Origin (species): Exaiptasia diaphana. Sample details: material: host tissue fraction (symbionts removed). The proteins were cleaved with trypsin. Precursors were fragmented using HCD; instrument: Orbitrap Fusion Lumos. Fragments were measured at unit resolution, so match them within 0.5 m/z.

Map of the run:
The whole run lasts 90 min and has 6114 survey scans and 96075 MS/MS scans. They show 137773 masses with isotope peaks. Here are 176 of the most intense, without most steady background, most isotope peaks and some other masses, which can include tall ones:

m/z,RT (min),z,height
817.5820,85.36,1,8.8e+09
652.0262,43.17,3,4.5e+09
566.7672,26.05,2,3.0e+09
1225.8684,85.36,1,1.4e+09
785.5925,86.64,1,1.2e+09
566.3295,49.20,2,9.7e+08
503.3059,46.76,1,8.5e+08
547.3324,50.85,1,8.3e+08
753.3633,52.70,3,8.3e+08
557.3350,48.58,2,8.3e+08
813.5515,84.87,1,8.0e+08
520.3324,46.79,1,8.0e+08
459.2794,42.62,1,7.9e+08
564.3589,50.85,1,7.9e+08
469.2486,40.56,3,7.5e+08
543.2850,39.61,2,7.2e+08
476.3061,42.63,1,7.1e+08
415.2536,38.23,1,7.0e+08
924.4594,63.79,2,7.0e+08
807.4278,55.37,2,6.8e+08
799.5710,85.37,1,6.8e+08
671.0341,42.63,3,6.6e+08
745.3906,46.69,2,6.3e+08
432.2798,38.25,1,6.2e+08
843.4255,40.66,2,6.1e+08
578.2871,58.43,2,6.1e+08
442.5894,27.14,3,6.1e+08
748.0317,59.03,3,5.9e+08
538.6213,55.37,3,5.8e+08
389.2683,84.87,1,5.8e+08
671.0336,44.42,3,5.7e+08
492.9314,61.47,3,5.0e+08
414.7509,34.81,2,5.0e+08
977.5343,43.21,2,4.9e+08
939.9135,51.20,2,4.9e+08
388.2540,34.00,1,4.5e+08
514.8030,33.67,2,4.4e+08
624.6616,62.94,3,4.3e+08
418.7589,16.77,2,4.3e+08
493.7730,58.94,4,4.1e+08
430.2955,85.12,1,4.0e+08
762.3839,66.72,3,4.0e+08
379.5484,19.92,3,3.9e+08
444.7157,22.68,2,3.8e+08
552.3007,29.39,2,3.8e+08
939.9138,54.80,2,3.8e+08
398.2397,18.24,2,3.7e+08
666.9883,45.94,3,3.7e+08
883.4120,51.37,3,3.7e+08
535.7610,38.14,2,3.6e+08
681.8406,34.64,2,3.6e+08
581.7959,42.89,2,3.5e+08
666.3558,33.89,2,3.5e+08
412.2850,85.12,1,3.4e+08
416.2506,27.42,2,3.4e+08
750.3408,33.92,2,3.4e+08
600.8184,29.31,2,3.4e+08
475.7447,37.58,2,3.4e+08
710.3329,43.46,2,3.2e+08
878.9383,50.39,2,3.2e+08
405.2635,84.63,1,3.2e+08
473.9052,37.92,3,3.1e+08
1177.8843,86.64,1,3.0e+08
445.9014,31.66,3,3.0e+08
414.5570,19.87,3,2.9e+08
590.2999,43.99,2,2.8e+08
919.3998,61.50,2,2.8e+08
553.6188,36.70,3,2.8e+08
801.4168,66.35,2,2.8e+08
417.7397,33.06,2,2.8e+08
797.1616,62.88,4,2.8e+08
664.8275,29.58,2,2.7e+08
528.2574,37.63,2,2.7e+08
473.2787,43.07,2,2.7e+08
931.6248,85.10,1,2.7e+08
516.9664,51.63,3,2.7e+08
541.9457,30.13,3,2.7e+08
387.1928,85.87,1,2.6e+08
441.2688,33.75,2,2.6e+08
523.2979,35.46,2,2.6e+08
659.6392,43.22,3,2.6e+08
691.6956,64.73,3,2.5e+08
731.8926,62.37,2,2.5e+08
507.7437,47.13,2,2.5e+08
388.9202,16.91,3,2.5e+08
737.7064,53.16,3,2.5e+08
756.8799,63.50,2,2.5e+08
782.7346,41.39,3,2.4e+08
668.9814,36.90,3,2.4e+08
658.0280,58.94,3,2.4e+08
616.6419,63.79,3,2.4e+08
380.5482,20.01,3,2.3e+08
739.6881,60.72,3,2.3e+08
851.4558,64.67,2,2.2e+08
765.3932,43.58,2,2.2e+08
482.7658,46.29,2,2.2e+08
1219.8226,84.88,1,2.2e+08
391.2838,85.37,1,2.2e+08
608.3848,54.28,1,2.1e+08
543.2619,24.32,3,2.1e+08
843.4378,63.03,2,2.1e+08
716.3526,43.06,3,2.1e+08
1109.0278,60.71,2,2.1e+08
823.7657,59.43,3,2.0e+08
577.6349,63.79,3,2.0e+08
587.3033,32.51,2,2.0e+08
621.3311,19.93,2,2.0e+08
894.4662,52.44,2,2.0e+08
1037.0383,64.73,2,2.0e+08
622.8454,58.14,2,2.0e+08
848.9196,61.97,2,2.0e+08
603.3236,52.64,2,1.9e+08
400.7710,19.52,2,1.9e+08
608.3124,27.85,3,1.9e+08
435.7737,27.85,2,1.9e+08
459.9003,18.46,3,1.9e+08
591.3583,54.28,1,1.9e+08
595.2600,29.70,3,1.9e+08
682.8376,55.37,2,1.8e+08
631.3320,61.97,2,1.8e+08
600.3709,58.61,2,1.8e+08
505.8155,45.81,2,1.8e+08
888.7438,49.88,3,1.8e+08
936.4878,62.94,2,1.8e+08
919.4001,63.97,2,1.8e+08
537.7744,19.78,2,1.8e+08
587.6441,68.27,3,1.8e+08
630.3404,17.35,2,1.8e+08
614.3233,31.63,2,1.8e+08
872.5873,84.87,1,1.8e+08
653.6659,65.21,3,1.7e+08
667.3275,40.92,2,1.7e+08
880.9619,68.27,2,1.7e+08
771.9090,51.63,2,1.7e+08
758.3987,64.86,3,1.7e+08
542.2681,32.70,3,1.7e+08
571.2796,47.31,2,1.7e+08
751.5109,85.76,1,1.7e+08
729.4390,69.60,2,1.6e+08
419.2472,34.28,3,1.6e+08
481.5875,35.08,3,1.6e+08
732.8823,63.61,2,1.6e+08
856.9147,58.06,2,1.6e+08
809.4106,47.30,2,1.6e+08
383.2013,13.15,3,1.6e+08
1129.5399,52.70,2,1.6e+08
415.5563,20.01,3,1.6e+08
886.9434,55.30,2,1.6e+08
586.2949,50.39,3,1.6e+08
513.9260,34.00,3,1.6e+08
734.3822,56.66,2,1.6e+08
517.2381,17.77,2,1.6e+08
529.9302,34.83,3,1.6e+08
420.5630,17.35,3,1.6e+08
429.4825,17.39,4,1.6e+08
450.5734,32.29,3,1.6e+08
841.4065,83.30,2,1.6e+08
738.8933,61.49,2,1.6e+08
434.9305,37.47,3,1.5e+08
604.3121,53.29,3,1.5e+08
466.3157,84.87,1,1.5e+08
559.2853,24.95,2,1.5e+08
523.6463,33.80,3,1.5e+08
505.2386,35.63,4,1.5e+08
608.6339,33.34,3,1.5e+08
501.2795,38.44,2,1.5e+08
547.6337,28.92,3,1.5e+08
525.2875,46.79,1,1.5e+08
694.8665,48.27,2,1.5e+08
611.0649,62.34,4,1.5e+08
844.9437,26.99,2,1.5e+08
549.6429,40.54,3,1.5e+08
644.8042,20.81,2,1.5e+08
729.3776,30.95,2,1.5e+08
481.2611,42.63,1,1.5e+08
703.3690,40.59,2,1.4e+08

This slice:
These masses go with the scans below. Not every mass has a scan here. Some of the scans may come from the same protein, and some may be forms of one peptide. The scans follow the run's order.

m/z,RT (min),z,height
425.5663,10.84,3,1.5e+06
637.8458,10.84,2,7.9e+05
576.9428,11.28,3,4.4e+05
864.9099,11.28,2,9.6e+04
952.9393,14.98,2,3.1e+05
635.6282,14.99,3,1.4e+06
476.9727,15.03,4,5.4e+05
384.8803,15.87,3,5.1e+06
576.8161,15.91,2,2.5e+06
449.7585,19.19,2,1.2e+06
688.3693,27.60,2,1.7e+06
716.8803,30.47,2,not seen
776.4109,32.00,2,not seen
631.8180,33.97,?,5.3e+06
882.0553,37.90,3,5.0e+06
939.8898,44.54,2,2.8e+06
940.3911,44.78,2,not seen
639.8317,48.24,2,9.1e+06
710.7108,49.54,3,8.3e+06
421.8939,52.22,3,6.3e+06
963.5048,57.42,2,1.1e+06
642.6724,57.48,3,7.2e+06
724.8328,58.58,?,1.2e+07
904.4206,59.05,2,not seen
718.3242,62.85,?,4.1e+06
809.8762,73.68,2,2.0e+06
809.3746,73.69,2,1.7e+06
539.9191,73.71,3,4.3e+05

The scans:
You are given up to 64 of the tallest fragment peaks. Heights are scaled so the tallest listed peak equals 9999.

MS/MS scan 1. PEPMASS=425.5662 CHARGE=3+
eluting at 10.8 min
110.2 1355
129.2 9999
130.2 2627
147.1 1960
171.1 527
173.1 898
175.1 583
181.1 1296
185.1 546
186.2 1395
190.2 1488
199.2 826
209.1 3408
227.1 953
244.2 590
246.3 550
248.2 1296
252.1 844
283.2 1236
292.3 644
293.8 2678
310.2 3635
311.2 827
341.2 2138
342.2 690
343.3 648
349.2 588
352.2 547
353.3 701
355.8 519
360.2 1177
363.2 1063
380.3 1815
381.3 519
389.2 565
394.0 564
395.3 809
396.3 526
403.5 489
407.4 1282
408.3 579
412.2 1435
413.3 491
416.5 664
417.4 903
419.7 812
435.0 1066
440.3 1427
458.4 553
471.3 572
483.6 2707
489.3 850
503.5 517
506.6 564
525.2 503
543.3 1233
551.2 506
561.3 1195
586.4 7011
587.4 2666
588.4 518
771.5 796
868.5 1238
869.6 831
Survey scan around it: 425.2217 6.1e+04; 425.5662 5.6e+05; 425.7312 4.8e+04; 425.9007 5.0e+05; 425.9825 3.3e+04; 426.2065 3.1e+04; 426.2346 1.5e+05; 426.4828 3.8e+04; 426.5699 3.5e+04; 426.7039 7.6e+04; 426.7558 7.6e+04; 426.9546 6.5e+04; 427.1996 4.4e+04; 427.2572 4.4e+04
Putative peptide: HATPPGKPENVK
Confidence in the match: confident
From: Uncharacterized protein (A0A913Y3E8)
Peak labels: y1 147.1, y2 246.3, y3 360.2, y4 489.3, y5 586.4, y5++ 293.8, y7 771.5, y8 868.5, y8++ 435.0, y9++ 483.6, b2 209.1, b3 310.2, b4 407.4, b6 561.3, b9++ 458.4, y1-H2O 129.2, y4-H2O 471.3, b4-H2O 389.2, b6-H2O 543.3, a2 181.1, parent-H2O+++ 419.7, y5 iso1 587.4, y8 iso1 869.6

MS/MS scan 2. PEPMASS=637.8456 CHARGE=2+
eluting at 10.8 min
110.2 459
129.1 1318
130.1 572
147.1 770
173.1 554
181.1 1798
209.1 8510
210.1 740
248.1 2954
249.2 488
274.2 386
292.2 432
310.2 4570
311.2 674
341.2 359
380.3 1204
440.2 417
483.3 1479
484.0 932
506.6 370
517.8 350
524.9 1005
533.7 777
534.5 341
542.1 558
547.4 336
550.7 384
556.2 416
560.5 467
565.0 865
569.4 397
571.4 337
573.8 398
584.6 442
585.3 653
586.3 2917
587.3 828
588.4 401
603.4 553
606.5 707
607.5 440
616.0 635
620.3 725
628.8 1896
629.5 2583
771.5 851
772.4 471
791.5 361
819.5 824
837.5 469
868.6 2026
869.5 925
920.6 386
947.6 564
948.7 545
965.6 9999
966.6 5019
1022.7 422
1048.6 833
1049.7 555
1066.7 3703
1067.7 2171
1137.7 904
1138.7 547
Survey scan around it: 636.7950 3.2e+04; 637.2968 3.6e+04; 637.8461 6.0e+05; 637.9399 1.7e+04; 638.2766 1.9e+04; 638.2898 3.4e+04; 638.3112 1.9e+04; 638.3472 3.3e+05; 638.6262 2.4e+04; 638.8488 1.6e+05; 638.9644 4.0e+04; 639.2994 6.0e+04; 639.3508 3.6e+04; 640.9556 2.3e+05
Same neutral mass as scan 1, in a different charge state and at about the same time. The peaks in common include scan 1's b2, b3, y1, y5, y7, y8 and y9++.
Putative peptide: HATPPGKPENVK
Confidence in the match: confident
From: Uncharacterized protein (A0A913Y3E8)
Peak labels: y1 147.1, y5 586.3, y7 771.5, y8 868.6, y9 965.6, y9++ 483.3, y10 1066.7, y11 1137.7, b2 209.1, b3 310.2, b11++ 565.0, y1-H2O 129.1, y9-H2O 947.6, y10-H2O 1048.6, y10-H2O++ 524.9, b3-H2O 292.2, a2 181.1, parent-H2O++ 628.8, y5 iso1 587.3, y7 iso1 772.4, y8 iso1 869.5, y9 iso1 966.6, y10-H2O iso1 1049.7, y10 iso1 1067.7, y11 iso1 1138.7

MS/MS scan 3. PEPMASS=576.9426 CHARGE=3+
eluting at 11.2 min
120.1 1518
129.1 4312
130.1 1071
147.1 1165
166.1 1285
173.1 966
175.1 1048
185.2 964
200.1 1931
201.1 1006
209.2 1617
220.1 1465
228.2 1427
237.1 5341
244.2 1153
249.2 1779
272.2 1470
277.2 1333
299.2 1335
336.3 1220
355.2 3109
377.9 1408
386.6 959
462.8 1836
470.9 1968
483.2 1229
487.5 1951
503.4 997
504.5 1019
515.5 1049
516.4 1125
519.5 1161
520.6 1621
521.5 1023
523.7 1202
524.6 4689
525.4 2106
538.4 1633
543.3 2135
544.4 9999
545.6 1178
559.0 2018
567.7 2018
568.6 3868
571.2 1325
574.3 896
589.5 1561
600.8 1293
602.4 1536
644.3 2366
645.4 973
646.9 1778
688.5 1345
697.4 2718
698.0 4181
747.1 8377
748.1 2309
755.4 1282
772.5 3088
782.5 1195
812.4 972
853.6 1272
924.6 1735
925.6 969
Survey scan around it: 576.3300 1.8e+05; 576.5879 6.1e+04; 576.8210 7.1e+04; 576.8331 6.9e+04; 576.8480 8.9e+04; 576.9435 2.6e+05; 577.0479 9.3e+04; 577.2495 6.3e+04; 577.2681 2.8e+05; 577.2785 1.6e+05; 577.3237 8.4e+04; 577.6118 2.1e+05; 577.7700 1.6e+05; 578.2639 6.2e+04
Putative peptide: VHVTDESGSSKDTNPR
Confidence in the match: confident
From: Peptidase S54 rhomboid domain-containing protein (A0A913X5U6)
Peak labels: y1 175.1, y2 272.2, y4 487.5, y5 602.4, y10++ 524.6, y11++ 589.5, y12++ 646.9, y13++ 697.4, y14++ 747.1, y15+++ 544.4, b2 237.1, b3 336.3, a2 209.2, parent-H2O+++ 571.2

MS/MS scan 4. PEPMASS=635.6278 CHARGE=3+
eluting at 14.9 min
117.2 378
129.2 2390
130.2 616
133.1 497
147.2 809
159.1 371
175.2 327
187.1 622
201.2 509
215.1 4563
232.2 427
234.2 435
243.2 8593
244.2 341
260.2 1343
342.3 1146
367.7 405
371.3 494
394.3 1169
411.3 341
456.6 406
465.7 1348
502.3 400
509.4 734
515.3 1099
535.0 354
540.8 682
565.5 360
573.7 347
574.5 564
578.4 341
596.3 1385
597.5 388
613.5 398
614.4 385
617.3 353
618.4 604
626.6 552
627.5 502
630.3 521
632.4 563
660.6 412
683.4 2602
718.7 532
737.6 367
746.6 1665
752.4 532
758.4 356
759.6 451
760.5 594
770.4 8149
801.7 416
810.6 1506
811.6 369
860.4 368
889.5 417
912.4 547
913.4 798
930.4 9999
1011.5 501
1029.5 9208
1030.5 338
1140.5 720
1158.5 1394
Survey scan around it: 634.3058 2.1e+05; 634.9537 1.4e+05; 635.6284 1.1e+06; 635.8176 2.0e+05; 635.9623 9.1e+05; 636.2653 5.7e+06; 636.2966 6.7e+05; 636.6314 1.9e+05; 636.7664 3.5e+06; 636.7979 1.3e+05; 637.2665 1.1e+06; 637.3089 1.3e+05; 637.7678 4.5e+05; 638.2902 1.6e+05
Putative peptide: DAVKGDGDEEEKEDQLK
Confidence in the match: confident
From: Translocon-associated protein subunit alpha (A0A913XXX3)
Peak labels: y1 147.2, y2 260.2, y5 632.4, y6 760.5, y7 889.5, y9++ 574.5, y11++ 660.6, y13++ 746.6, y14++ 810.6, b2 187.1, b8 758.4, b14++ 759.6, y1-H2O 129.2, y2-NH3 243.2, a2 159.1

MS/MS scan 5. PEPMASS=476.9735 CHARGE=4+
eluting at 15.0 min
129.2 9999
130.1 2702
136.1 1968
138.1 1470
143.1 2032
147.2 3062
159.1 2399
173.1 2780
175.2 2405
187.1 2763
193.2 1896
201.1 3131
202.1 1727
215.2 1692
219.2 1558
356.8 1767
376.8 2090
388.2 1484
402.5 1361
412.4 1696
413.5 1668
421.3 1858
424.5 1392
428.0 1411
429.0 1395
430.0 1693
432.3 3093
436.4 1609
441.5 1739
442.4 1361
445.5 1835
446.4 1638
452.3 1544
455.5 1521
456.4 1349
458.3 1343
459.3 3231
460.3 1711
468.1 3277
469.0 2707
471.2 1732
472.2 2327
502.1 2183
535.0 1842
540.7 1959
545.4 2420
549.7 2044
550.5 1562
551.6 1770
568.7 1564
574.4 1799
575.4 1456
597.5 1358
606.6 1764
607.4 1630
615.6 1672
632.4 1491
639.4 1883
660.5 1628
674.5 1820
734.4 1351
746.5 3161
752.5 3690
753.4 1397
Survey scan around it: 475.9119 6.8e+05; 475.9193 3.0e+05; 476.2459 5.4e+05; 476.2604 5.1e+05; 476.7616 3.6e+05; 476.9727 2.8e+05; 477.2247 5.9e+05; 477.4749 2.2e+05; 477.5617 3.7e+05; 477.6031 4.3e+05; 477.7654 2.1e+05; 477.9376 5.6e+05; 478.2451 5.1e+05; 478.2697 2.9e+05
The same neutral mass as scan 4, at another charge and at about the same time. The peaks in common include that scan's b2, y1, y5, y9++, y11++ and y13++.
Putative peptide: DAVKGDGDEEEKEDQLK
Confidence in the match: confident
From: Translocon-associated protein subunit alpha (A0A913XXX3)
Peak labels: y1 147.2, y3 388.2, y5 632.4, y9++ 574.4, y11++ 660.5, y13++ 746.5, b2 187.1, b5 471.2, y1-H2O 129.2, a2 159.1

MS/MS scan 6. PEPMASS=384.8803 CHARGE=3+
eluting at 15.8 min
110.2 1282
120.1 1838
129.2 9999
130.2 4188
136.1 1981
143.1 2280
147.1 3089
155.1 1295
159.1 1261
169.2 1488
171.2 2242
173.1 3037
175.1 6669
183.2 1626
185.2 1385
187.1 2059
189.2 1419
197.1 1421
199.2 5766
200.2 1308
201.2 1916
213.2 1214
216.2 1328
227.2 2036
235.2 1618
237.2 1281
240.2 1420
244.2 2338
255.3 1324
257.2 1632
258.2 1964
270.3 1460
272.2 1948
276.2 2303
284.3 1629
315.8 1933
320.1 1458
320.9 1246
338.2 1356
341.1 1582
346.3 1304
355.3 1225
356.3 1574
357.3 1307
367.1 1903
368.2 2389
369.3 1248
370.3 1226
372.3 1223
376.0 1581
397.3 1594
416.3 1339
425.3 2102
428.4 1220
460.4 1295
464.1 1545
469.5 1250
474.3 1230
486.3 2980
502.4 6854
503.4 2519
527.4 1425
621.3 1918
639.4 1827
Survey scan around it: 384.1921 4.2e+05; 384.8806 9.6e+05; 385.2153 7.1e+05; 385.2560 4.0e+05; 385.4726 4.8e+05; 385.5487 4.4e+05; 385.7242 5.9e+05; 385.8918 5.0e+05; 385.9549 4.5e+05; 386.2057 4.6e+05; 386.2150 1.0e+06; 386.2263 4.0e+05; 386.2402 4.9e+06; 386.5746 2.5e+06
Putative peptide: LLSTVHPEEK
Confidence in the match: leaning
From: UTP--glucose-1-phosphate uridylyltransferase (A0A913Y5X3), if the peptide is right
Peak labels: y1 147.1, y2 276.2, y4 502.4, y5 639.4, b2 227.2, y1-H2O 129.2, a2 199.2, immonium H 110.2, y4 iso1 503.4

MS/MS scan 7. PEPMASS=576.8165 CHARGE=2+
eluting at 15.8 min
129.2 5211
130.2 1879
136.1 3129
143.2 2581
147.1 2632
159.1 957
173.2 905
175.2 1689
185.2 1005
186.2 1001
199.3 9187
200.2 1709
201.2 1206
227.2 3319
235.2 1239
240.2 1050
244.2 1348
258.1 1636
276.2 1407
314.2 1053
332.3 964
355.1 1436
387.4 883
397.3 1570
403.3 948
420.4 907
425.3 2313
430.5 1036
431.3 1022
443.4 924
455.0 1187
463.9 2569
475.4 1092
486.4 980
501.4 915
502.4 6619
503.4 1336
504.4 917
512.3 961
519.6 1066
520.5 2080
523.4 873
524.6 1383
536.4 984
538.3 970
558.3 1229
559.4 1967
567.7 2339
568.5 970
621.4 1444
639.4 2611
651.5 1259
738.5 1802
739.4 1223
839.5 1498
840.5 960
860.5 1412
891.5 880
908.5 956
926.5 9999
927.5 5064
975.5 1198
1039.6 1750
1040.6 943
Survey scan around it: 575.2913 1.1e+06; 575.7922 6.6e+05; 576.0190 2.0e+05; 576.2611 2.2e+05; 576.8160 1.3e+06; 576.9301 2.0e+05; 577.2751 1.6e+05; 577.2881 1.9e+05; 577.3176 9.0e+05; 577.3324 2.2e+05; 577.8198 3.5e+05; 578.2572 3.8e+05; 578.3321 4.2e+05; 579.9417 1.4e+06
Putative peptide: LLSTVHPEEK
Confidence in the match: confident
From: UTP--glucose-1-phosphate uridylyltransferase (A0A913Y5X3)
Peak labels: y1 147.1, y2 276.2, y4 502.4, y5 639.4, y6 738.5, y7 839.5, y7++ 420.4, y8 926.5, y8++ 463.9, y9 1039.6, y9++ 520.5, b2 227.2, b3 314.2, b6 651.5, y1-H2O 129.2, y8-H2O 908.5, b4-H2O 397.3, a2 199.3, a4 387.4, a5 486.4, y4 iso1 503.4, y7 iso1 840.5, y8 iso1 927.5, y9 iso1 1040.6

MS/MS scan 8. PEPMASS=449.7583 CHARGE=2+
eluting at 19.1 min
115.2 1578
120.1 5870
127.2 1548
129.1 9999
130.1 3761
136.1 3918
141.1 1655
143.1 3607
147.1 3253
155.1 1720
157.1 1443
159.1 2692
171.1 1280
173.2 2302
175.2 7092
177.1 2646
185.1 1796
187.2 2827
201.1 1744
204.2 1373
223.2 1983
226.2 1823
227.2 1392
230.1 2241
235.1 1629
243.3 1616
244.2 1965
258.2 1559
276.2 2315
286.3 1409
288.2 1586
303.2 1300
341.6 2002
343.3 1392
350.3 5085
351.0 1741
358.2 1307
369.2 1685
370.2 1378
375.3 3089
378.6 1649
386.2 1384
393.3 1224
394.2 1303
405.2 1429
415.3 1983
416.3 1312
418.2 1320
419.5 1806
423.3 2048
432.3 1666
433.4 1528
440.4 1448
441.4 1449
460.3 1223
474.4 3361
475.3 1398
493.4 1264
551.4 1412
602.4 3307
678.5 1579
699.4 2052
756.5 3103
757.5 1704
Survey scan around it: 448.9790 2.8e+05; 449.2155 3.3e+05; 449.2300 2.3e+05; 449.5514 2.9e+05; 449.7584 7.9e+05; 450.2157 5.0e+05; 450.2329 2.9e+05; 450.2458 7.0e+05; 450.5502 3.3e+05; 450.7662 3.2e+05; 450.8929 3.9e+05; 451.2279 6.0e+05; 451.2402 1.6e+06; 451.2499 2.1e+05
Putative peptide: AAGPQVSIR
Confidence in the match: confident
From: Peptidase S54 rhomboid domain-containing protein (A0A913X5U6)
Peak labels: y1 175.2, y2 288.2, y3 375.3, y4 474.4, y5 602.4, y6 699.4, y6++ 350.3, y7 756.5, b2 143.1, y1-H2O 157.1, y3-NH3 358.2, a2 115.2, y4 iso1 475.3, y7 iso1 757.5

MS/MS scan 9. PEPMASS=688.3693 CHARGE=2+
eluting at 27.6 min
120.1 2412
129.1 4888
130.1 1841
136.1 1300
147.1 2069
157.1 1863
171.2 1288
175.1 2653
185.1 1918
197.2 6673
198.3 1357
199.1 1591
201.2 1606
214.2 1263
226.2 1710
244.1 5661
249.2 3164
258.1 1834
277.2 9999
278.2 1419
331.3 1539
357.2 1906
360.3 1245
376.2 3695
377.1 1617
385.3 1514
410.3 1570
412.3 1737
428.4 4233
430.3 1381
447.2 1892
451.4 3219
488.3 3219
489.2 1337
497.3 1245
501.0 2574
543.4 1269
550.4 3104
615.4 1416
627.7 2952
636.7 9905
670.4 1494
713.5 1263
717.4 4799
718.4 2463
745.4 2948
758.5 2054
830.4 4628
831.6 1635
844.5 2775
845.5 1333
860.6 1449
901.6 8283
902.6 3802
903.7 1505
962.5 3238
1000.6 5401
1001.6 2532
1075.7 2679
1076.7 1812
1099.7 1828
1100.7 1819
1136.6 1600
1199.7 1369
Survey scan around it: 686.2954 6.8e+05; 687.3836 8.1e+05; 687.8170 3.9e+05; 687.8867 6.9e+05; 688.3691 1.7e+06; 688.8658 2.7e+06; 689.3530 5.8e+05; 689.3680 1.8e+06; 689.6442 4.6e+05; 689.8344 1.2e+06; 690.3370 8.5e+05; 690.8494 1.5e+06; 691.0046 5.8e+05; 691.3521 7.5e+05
Putative peptide: FEVVAINDKGQR
Confidence in the match: confident
From: Uncharacterized protein (A0A913Y3E8)
Peak labels: y1 175.1, y3 360.3, y4 488.3, y6 717.4, y7 830.4, y8 901.6, y8++ 451.4, y9 1000.6, y9++ 501.0, y10 1099.7, y10++ 550.4, b2 277.2, b3 376.2, y1-H2O 157.1, a2 249.2, a7 745.4, y4 iso1 489.2, y6 iso1 718.4, y7 iso1 831.6, y8 iso1 902.6, y9 iso1 1001.6

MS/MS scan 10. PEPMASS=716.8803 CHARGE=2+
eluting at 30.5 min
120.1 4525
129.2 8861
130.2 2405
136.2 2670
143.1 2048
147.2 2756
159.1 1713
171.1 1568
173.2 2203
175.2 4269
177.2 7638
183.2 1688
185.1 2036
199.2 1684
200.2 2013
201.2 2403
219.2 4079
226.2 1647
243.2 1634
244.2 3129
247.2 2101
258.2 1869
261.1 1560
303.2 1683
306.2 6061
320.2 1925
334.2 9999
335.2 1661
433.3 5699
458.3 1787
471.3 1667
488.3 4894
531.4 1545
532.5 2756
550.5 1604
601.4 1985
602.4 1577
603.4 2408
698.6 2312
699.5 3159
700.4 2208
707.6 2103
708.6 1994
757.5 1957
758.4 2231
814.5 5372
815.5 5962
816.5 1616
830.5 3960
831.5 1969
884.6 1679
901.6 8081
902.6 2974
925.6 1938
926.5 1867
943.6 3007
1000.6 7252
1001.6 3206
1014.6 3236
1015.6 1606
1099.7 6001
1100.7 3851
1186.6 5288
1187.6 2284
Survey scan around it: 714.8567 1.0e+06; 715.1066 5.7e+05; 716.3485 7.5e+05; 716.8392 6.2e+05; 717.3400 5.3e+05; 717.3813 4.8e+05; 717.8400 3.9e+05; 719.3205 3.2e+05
Putative peptide: (+57.02)-FEVVAINDKGQR
Confidence in the match: tentative
Next best: FE(+57.02)VVAINDKGQR, doubtful
Same sequence; the site is what is uncertain.
From: Uncharacterized protein (A0A913Y3E8), if the peptide is right
Peak labels under the best match: y1 175.2, y2 303.2, y4 488.3, y7 830.5, y8 901.6, y9 1000.6, y10 1099.7, y10++ 550.5, b2 334.2, b3 433.3, b4 532.5, y4-NH3 471.3, a1 177.2, a2 306.2, y5 or b5 603.4, immonium F 120.1, y7 iso1 831.5, y8 iso1 902.6, y9 iso1 1001.6, y10 iso1 1100.7

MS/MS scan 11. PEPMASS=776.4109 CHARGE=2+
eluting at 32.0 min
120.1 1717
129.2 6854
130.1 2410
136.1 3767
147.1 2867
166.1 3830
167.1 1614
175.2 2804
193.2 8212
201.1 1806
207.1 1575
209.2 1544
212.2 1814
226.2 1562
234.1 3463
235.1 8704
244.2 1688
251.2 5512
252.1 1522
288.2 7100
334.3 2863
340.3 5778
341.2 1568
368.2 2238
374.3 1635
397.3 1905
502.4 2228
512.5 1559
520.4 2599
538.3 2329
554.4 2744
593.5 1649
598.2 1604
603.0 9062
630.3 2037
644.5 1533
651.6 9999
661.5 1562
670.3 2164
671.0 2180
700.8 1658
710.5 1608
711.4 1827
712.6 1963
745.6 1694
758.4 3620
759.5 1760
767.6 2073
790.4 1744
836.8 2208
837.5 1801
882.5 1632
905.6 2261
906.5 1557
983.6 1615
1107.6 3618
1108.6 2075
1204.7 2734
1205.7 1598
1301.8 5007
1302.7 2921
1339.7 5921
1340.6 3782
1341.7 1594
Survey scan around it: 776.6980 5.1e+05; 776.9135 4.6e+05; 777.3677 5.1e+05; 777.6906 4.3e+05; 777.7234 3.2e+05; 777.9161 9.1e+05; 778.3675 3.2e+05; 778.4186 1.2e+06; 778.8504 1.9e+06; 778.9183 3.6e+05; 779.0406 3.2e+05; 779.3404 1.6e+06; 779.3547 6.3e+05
Putative peptide: IHPPPQGSIIDYSK
Confidence in the match: fairly confident
From: UTP--glucose-1-phosphate uridylyltransferase (A0A913Y5X3)
Peak labels: y1 147.1, y2 234.1, y3 397.3, y8 882.5, y10 1107.6, y10++ 554.4, y11 1204.7, y11++ 603.0, y12 1301.8, y12++ 651.6, b2 251.2, b6 670.3, y1-H2O 129.2, parent-H2O++ 767.6, immonium Y 136.1, y10 iso1 1108.6, y11 iso1 1205.7, y12 iso1 1302.7

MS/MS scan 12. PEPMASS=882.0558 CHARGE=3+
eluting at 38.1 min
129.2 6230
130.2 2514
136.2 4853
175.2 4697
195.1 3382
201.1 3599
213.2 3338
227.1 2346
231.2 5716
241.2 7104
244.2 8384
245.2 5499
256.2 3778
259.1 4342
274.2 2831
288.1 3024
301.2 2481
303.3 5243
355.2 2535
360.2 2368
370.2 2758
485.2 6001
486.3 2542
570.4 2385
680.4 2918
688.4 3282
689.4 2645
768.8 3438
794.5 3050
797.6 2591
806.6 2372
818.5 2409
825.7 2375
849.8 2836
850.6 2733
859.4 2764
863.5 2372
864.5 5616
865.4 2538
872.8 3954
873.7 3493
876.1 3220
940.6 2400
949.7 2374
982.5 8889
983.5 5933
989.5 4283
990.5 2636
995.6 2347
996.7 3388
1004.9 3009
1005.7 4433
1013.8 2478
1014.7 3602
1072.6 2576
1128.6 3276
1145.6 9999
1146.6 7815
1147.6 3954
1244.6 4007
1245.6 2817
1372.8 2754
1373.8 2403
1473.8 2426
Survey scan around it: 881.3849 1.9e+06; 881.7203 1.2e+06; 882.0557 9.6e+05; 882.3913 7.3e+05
Putative peptide: EEEDIEETGHTQVYTSNTFEQR isolated at M+2
Confidence in the match: confident
From: Uncharacterized protein (A0A913Y3E8)
Peak labels: y1 175.2, y2 303.3, y5 680.4, y6 794.5, y8 982.5, y9 1145.6, y10 1244.6, y11 1372.8, y12 1473.8, y16++ 949.7, y17++ 1013.8, b2 259.1, y7-H2O 863.5, y14-H2O++ 825.7, y16-H2O++ 940.6, b3-H2O 370.2, b4-H2O 485.2, a2 231.2, a3 360.2, immonium Y 136.2, b4-H2O iso1 486.3, y8 iso1 983.5, y9 iso1 1146.6, y10 iso1 1245.6, y11 iso1 1373.8

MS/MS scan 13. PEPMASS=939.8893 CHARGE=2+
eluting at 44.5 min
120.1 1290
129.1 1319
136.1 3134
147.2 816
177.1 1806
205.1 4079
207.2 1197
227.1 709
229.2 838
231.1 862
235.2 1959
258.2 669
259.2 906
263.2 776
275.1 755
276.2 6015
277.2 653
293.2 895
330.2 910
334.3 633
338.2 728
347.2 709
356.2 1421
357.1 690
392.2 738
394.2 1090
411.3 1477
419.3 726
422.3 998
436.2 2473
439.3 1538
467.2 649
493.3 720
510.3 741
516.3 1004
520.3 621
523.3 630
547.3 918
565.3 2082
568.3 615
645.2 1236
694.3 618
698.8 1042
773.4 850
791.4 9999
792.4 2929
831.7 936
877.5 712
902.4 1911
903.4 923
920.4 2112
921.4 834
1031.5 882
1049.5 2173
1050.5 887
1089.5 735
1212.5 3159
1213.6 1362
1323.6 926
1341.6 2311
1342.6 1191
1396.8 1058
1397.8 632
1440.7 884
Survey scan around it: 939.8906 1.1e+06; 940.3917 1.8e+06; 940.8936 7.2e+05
Putative peptide: GFAYVEYEEPEEC(+57.02)EK
Confidence in the match: confident
From: RRM domain-containing protein (A0A913Y9K3)
Peak labels: y1 147.2, y3 436.2, y4 565.3, y5 694.3, y6 791.4, y7 920.4, y8 1049.5, y9 1212.5, y10 1341.6, y11 1440.7, b2 205.1, b4 439.3, y1-H2O 129.1, y3-NH3 419.3, y4-H2O 547.3, y6-H2O 773.4, y8-H2O 1031.5, y8-H2O++ 516.3, y10-H2O 1323.6, b5-H2O 520.3, a2 177.1, a4 411.3, a5 510.3, y2-NH3 or b3-NH3 259.2, y2 or b3 276.2, y7-H2O or y14-H2O++ 902.4, immonium F 120.1, immonium Y 136.1, y6 iso1 792.4, y7 iso1 921.4, y8 iso1 1050.5, y9 iso1 1213.6, y10 iso1 1342.6

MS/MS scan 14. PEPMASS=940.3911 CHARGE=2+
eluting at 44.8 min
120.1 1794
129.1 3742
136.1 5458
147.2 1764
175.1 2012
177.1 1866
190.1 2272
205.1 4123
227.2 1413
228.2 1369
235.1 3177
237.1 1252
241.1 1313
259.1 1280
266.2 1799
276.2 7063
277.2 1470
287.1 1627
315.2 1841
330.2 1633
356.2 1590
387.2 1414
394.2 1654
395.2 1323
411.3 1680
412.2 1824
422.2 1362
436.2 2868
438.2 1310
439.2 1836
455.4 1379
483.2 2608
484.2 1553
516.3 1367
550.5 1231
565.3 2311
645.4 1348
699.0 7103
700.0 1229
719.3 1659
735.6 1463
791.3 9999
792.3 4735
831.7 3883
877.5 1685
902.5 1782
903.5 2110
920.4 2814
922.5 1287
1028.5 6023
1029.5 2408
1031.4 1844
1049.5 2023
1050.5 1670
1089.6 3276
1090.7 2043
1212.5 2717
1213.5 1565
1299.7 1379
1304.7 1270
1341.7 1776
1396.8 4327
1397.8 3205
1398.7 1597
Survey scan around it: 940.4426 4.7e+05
Putative peptide: GFAYVEYEEPEEC(+57.02)EK isolated at M+1
Confidence in the match: confident
From: RRM domain-containing protein (A0A913Y9K3)
Peak labels: y1 147.2, y3 436.2, y4 565.3, y6 791.3, y7 920.4, y8 1049.5, y9 1212.5, y10 1341.7, b2 205.1, b4 439.2, y1-H2O 129.1, y8-H2O 1031.4, a2 177.1, a4 411.3, y2-NH3 or b3-NH3 259.1, y2 or b3 276.2, y7-H2O or y14-H2O++ 902.5, immonium F 120.1, immonium Y 136.1, y6 iso1 792.3, y8 iso1 1050.5, y9 iso1 1213.5

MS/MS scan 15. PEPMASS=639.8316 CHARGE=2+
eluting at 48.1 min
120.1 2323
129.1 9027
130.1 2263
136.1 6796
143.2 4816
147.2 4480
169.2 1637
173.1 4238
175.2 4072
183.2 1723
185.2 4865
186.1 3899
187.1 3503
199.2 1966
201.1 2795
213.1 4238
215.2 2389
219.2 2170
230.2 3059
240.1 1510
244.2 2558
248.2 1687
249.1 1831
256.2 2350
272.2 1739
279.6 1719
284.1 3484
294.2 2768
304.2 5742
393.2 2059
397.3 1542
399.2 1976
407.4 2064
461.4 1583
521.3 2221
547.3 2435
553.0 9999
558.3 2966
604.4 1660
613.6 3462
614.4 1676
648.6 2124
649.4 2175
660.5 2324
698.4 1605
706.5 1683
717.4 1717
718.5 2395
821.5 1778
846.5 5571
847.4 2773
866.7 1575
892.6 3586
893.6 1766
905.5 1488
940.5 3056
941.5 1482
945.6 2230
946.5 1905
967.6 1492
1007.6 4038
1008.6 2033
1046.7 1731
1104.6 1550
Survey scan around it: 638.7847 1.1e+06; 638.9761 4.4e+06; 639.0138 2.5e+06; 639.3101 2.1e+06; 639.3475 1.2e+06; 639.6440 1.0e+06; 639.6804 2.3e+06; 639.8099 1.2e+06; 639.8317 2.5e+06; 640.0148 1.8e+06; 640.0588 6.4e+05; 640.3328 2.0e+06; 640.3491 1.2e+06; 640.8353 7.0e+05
Putative peptide: SSPDADSVILFK
Confidence in the match: confident
From: Translocon-associated protein subunit alpha (A0A913XXX3)
Peak labels: y2 294.2, y3 407.4, y6 706.5, y7 821.5, y8 892.6, y9 1007.6, y10 1104.6, y10++ 553.0, b2 175.2, b3 272.2, y1-H2O 129.1, b10-H2O 967.6, a3 244.2, y1 or a2 147.2, immonium F 120.1, y8 iso1 893.6, y9 iso1 1008.6

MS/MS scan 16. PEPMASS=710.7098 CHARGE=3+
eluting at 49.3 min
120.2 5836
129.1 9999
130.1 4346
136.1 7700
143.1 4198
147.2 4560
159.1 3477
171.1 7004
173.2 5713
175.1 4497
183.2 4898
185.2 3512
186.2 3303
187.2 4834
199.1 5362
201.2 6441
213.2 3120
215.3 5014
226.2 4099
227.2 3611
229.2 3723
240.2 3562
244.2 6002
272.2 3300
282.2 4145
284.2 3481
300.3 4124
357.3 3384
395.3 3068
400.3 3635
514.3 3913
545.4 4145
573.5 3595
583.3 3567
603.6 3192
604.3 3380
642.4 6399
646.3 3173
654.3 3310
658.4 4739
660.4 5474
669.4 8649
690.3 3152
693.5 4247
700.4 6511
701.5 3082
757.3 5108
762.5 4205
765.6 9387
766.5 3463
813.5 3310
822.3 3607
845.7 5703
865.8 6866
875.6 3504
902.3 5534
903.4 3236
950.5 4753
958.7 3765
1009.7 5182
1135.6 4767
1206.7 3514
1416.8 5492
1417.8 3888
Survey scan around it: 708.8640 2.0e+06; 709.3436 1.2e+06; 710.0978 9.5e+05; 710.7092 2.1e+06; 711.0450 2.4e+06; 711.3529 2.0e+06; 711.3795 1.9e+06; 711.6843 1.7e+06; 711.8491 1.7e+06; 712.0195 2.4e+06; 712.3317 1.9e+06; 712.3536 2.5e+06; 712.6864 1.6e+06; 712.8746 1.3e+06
Putative peptide: IGTESLLPLANTYDKNPQR
Confidence in the match: confident
From: UTP--glucose-1-phosphate uridylyltransferase (A0A913Y5X3)
Peak labels: y1 175.1, y3 400.3, y4 514.3, y5 642.4, y6 757.3, y9 1135.6, y10 1206.7, y11++ 660.4, y12 1416.8, y13++ 765.6, y14++ 822.3, y15++ 865.8, y17+++ 654.3, b2 171.1, b3 272.2, b6-H2O 583.3, a2 143.1, a3 244.2, immonium Y 136.1, y12 iso1 1417.8

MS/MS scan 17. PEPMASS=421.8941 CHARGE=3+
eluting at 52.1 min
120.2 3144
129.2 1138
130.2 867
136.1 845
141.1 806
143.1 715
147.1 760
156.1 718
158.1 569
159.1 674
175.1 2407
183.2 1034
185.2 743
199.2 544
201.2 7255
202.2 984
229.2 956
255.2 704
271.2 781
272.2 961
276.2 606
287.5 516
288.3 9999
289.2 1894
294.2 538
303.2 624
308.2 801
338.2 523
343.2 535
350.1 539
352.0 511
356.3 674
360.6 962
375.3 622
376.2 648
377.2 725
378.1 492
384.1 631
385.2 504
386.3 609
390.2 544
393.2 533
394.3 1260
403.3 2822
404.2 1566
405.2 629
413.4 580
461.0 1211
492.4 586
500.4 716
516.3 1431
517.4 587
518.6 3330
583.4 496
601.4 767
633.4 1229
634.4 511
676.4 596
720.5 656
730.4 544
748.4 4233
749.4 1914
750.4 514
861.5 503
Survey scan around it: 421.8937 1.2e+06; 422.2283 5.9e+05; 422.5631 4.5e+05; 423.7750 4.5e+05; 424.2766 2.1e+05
Putative peptide: DLDRTFLDLR
Confidence in the match: confident
From: Uncharacterized protein (A0A913Y3E8)
Peak labels: y1 175.1, y2 288.3, y3 403.3, y4 516.3, y7++ 461.0, y8++ 518.6, b2 229.2, b4 500.4, b5 601.4, b6 748.4, b7 861.5, y1-NH3 158.1, y3-NH3 386.3, b5-H2O 583.4, b6-H2O 730.4, a2 201.2, immonium F 120.2, y4 iso1 517.4, b6 iso1 749.4

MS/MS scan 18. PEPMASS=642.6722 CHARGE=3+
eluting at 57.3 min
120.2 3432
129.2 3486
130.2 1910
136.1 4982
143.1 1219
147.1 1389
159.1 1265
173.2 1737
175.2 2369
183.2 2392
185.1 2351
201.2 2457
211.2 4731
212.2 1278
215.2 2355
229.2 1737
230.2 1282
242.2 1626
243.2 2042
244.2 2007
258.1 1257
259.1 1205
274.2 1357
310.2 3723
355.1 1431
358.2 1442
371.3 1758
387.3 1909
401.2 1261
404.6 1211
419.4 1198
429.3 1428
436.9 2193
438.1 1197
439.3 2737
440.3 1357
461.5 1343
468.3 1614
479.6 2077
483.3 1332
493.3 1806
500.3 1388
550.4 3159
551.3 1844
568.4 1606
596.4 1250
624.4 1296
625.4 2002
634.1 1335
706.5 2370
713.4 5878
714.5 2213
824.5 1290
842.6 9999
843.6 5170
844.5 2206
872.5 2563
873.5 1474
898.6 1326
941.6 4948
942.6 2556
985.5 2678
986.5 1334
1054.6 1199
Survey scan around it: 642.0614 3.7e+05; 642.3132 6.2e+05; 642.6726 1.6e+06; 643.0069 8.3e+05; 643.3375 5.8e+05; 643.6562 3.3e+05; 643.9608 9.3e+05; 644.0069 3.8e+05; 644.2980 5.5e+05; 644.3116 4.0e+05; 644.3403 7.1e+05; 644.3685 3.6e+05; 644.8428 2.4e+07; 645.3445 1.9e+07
Putative peptide: LEM(+15.99)KPGEALVEYYLVR
Confidence in the match: confident
From: Uncharacterized protein (A0A913Y3E8)
Peak labels: y1 175.2, y2 274.2, y3 387.3, y4 550.4, y5 713.4, y7 941.6, y8 1054.6, b2 243.2, b7++ 401.2, b8 872.5, b8++ 436.9, b9 985.5, b9++ 493.3, y6-H2O 824.5, b4-H2O 500.3, a2 215.2, y6 or y14++ 842.6, immonium Y 136.1, y5 iso1 714.5, b8 iso1 873.5, y7 iso1 942.6, b9 iso1 986.5

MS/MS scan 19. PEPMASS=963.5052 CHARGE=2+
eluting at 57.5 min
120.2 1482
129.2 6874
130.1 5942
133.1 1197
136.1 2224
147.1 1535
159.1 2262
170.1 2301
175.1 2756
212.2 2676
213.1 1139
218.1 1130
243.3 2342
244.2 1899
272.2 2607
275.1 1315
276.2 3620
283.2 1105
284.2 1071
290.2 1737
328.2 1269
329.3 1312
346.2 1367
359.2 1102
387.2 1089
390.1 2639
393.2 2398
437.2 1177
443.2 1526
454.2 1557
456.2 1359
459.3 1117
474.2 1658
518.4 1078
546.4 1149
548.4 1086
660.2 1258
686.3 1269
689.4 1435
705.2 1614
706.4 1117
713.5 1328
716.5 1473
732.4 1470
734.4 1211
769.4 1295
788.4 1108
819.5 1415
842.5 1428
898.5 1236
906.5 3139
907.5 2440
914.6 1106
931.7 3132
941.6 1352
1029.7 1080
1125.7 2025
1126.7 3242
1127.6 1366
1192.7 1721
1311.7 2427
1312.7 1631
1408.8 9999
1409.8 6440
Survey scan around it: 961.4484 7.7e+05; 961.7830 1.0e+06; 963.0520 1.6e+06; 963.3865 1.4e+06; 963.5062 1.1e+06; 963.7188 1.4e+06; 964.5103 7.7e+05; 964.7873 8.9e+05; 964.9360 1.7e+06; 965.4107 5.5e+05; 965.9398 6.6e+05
Same neutral mass as scan 18, in a different charge state and at about the same time. Shared peaks include scan 18's b2, y1, y3, y5 and y7.
Putative peptide: LEM(+15.99)KPGEALVEYYLVR
Confidence in the match: confident
From: Uncharacterized protein (A0A913Y3E8)
Peak labels: y1 175.1, y3 387.2, y5 713.5, y6 842.5, y7 941.6, y9 1125.7, y11 1311.7, y12 1408.8, b2 243.3, b3 390.1, b4 518.4, immonium Y 136.1, y11 iso1 1312.7, y12 iso1 1409.8

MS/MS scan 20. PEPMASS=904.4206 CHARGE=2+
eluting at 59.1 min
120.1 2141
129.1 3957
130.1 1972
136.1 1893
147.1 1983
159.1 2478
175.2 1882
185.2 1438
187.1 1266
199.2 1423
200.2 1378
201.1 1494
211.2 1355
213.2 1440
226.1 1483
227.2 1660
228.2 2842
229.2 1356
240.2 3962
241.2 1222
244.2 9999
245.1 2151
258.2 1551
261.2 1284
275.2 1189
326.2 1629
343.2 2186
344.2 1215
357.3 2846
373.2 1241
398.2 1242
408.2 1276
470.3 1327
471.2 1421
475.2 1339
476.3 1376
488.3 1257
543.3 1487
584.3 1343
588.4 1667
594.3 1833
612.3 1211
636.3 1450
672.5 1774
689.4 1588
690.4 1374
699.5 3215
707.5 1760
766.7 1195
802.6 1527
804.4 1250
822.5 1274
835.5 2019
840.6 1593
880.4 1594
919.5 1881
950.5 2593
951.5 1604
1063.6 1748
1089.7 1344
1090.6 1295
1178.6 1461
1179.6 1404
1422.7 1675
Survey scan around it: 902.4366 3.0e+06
Putative peptide: GTVQDEDIDYEWLPK
Confidence in the match: confident
From: Translocon-associated protein subunit alpha (A0A913XXX3)
Peak labels: y1 147.1, y2 244.2, y3 357.3, y4 543.3, y5 672.5, y6 835.5, y7 950.5, y8 1063.6, y9 1178.6, y11 1422.7, b3 258.2, y1-H2O 129.1, y2-H2O 226.1, y2-NH3 227.2, b3-H2O 240.2, b6-H2O 612.3, immonium Y 136.1, y7 iso1 951.5

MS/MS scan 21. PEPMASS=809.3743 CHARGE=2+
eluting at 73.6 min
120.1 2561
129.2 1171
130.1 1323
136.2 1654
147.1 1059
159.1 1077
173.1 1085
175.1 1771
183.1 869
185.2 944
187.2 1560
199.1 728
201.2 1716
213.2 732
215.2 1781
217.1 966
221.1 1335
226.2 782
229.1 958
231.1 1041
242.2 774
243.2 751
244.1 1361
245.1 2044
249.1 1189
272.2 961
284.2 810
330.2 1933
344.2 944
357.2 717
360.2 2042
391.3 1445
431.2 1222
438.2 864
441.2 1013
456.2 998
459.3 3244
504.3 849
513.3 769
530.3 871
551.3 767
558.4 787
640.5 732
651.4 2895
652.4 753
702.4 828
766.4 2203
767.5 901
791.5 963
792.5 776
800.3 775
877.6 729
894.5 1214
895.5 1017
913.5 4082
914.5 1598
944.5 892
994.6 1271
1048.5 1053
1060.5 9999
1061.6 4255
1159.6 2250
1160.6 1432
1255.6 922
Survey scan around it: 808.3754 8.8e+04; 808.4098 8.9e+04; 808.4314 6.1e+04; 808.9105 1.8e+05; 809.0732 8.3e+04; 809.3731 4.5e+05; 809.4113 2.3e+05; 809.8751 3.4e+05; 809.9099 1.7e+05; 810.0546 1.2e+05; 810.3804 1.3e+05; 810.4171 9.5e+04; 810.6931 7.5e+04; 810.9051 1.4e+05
Putative peptide: VDDEVFFDFISER
Confidence in the match: confident
From: Peptidase S54 rhomboid domain-containing protein (A0A913X5U6)
Peak labels: y1 175.1, y3 391.3, y4 504.3, y5 651.4, y6 766.4, y7 913.5, y8 1060.5, y9 1159.6, y11++ 702.4, b2 215.2, b3 330.2, b4 459.3, b5 558.4, b4-H2O 441.2, a2 187.2, a4 431.2, a5 530.3, parent-H2O++ 800.3, immonium F 120.1, y5 iso1 652.4, y6 iso1 767.5, y7 iso1 914.5, y8 iso1 1061.6, y9 iso1 1160.6

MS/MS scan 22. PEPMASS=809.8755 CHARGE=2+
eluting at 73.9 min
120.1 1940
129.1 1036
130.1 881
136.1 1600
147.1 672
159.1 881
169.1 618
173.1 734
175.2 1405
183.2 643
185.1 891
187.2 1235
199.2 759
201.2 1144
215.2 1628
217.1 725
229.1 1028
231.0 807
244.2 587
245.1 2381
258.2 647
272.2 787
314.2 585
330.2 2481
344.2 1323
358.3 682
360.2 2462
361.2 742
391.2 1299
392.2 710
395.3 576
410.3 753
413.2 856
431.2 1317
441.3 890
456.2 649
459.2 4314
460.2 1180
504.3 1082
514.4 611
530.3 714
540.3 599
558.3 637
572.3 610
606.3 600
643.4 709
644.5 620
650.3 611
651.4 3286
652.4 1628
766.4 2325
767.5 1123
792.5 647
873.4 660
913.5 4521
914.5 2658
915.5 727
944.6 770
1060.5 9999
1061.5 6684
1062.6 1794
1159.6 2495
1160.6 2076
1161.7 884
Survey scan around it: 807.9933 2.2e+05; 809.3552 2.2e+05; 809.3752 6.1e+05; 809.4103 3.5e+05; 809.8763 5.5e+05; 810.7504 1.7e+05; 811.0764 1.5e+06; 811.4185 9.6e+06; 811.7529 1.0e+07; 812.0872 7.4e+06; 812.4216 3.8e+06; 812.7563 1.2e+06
Putative peptide: VDDEVFFDFISER isolated at M+1
Confidence in the match: confident
From: Peptidase S54 rhomboid domain-containing protein (A0A913X5U6)
Peak labels: y1 175.2, y3 391.2, y4 504.3, y5 651.4, y6 766.4, y7 913.5, y8 1060.5, y9 1159.6, b2 215.2, b3 330.2, b4 459.2, b5 558.3, b4-H2O 441.3, b5-H2O 540.3, a2 187.2, a4 431.2, a5 530.3, immonium F 120.1, b4 iso1 460.2, y5 iso1 652.4, y6 iso1 767.5, y7 iso1 914.5, y8 iso1 1061.5, y9 iso1 1160.6

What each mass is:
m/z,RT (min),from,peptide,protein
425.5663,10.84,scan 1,HATPPGKPENVK,Uncharacterized protein (A0A913Y3E8)
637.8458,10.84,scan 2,HATPPGKPENVK,Uncharacterized protein (A0A913Y3E8)
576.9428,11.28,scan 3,VHVTDESGSSKDTNPR,Peptidase S54 rhomboid domain-containing protein (A0A913X5U6)
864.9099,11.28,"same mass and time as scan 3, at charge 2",VHVTDESGSSKDTNPR,Peptidase S54 rhomboid domain-containing protein (A0A913X5U6)
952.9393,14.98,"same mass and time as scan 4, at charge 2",DAVKGDGDEEEKEDQLK,Translocon-associated protein subunit alpha (A0A913XXX3)
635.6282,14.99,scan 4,DAVKGDGDEEEKEDQLK,Translocon-associated protein subunit alpha (A0A913XXX3)
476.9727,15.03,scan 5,DAVKGDGDEEEKEDQLK,Translocon-associated protein subunit alpha (A0A913XXX3)
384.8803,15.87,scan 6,LLSTVHPEEK (uncertain),"UTP--glucose-1-phosphate uridylyltransferase (A0A913Y5X3), if the peptide is right"
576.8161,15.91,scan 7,LLSTVHPEEK,UTP--glucose-1-phosphate uridylyltransferase (A0A913Y5X3)
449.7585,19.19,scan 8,AAGPQVSIR,Peptidase S54 rhomboid domain-containing protein (A0A913X5U6)
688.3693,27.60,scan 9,FEVVAINDKGQR,Uncharacterized protein (A0A913Y3E8)
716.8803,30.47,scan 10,(+57.02)-FEVVAINDKGQR (only a guess),"Uncharacterized protein (A0A913Y3E8), if the peptide is right"
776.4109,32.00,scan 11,IHPPPQGSIIDYSK,UTP--glucose-1-phosphate uridylyltransferase (A0A913Y5X3)
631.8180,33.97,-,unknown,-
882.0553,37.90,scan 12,EEEDIEETGHTQVYTSNTFEQR isolated at M+2,Uncharacterized protein (A0A913Y3E8)
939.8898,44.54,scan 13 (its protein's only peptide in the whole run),GFAYVEYEEPEEC(+57.02)EK,RRM domain-containing protein (A0A913Y9K3) (rests on one peptide)
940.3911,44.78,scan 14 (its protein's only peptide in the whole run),GFAYVEYEEPEEC(+57.02)EK isolated at M+1,RRM domain-containing protein (A0A913Y9K3) (rests on one peptide)
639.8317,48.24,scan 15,SSPDADSVILFK,Translocon-associated protein subunit alpha (A0A913XXX3)
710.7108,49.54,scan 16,IGTESLLPLANTYDKNPQR,UTP--glucose-1-phosphate uridylyltransferase (A0A913Y5X3)
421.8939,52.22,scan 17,DLDRTFLDLR,Uncharacterized protein (A0A913Y3E8)
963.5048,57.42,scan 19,LEM(+15.99)KPGEALVEYYLVR,Uncharacterized protein (A0A913Y3E8)
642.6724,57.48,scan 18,LEM(+15.99)KPGEALVEYYLVR,Uncharacterized protein (A0A913Y3E8)
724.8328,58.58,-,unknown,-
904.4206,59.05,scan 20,GTVQDEDIDYEWLPK,Translocon-associated protein subunit alpha (A0A913XXX3)
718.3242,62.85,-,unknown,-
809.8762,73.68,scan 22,VDDEVFFDFISER isolated at M+1,Peptidase S54 rhomboid domain-containing protein (A0A913X5U6)
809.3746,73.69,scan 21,VDDEVFFDFISER,Peptidase S54 rhomboid domain-containing protein (A0A913X5U6)
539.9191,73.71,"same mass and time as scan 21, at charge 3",VDDEVFFDFISER,Peptidase S54 rhomboid domain-containing protein (A0A913X5U6)

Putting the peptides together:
- Scans 1, 2, 9, 12, 17, 18 and 19: 5 peptides of Uncharacterized protein (A0A913Y3E8). These scans cover residues 343-358, 480-491, 587-596, 619-640 and 652-663 of its 702 residues. Scan 10 may belong here too.
- Scans 3, 8, 21 and 22: 3 peptides of Peptidase S54 rhomboid domain-containing protein (A0A913X5U6). These scans cover residues 40-55, 260-272 and 327-335 of its 835 residues.
- Scans 4, 5, 15 and 20: 3 peptides of Translocon-associated protein subunit alpha (A0A913XXX3). These scans cover residues 77-105 and 263-277 of its 305 residues.
- Scans 7, 11 and 16: 3 peptides of UTP--glucose-1-phosphate uridylyltransferase (A0A913Y5X3). These scans cover residues 27-36, 66-79 and 183-201 of its 491 residues. Scan 6 may belong here too.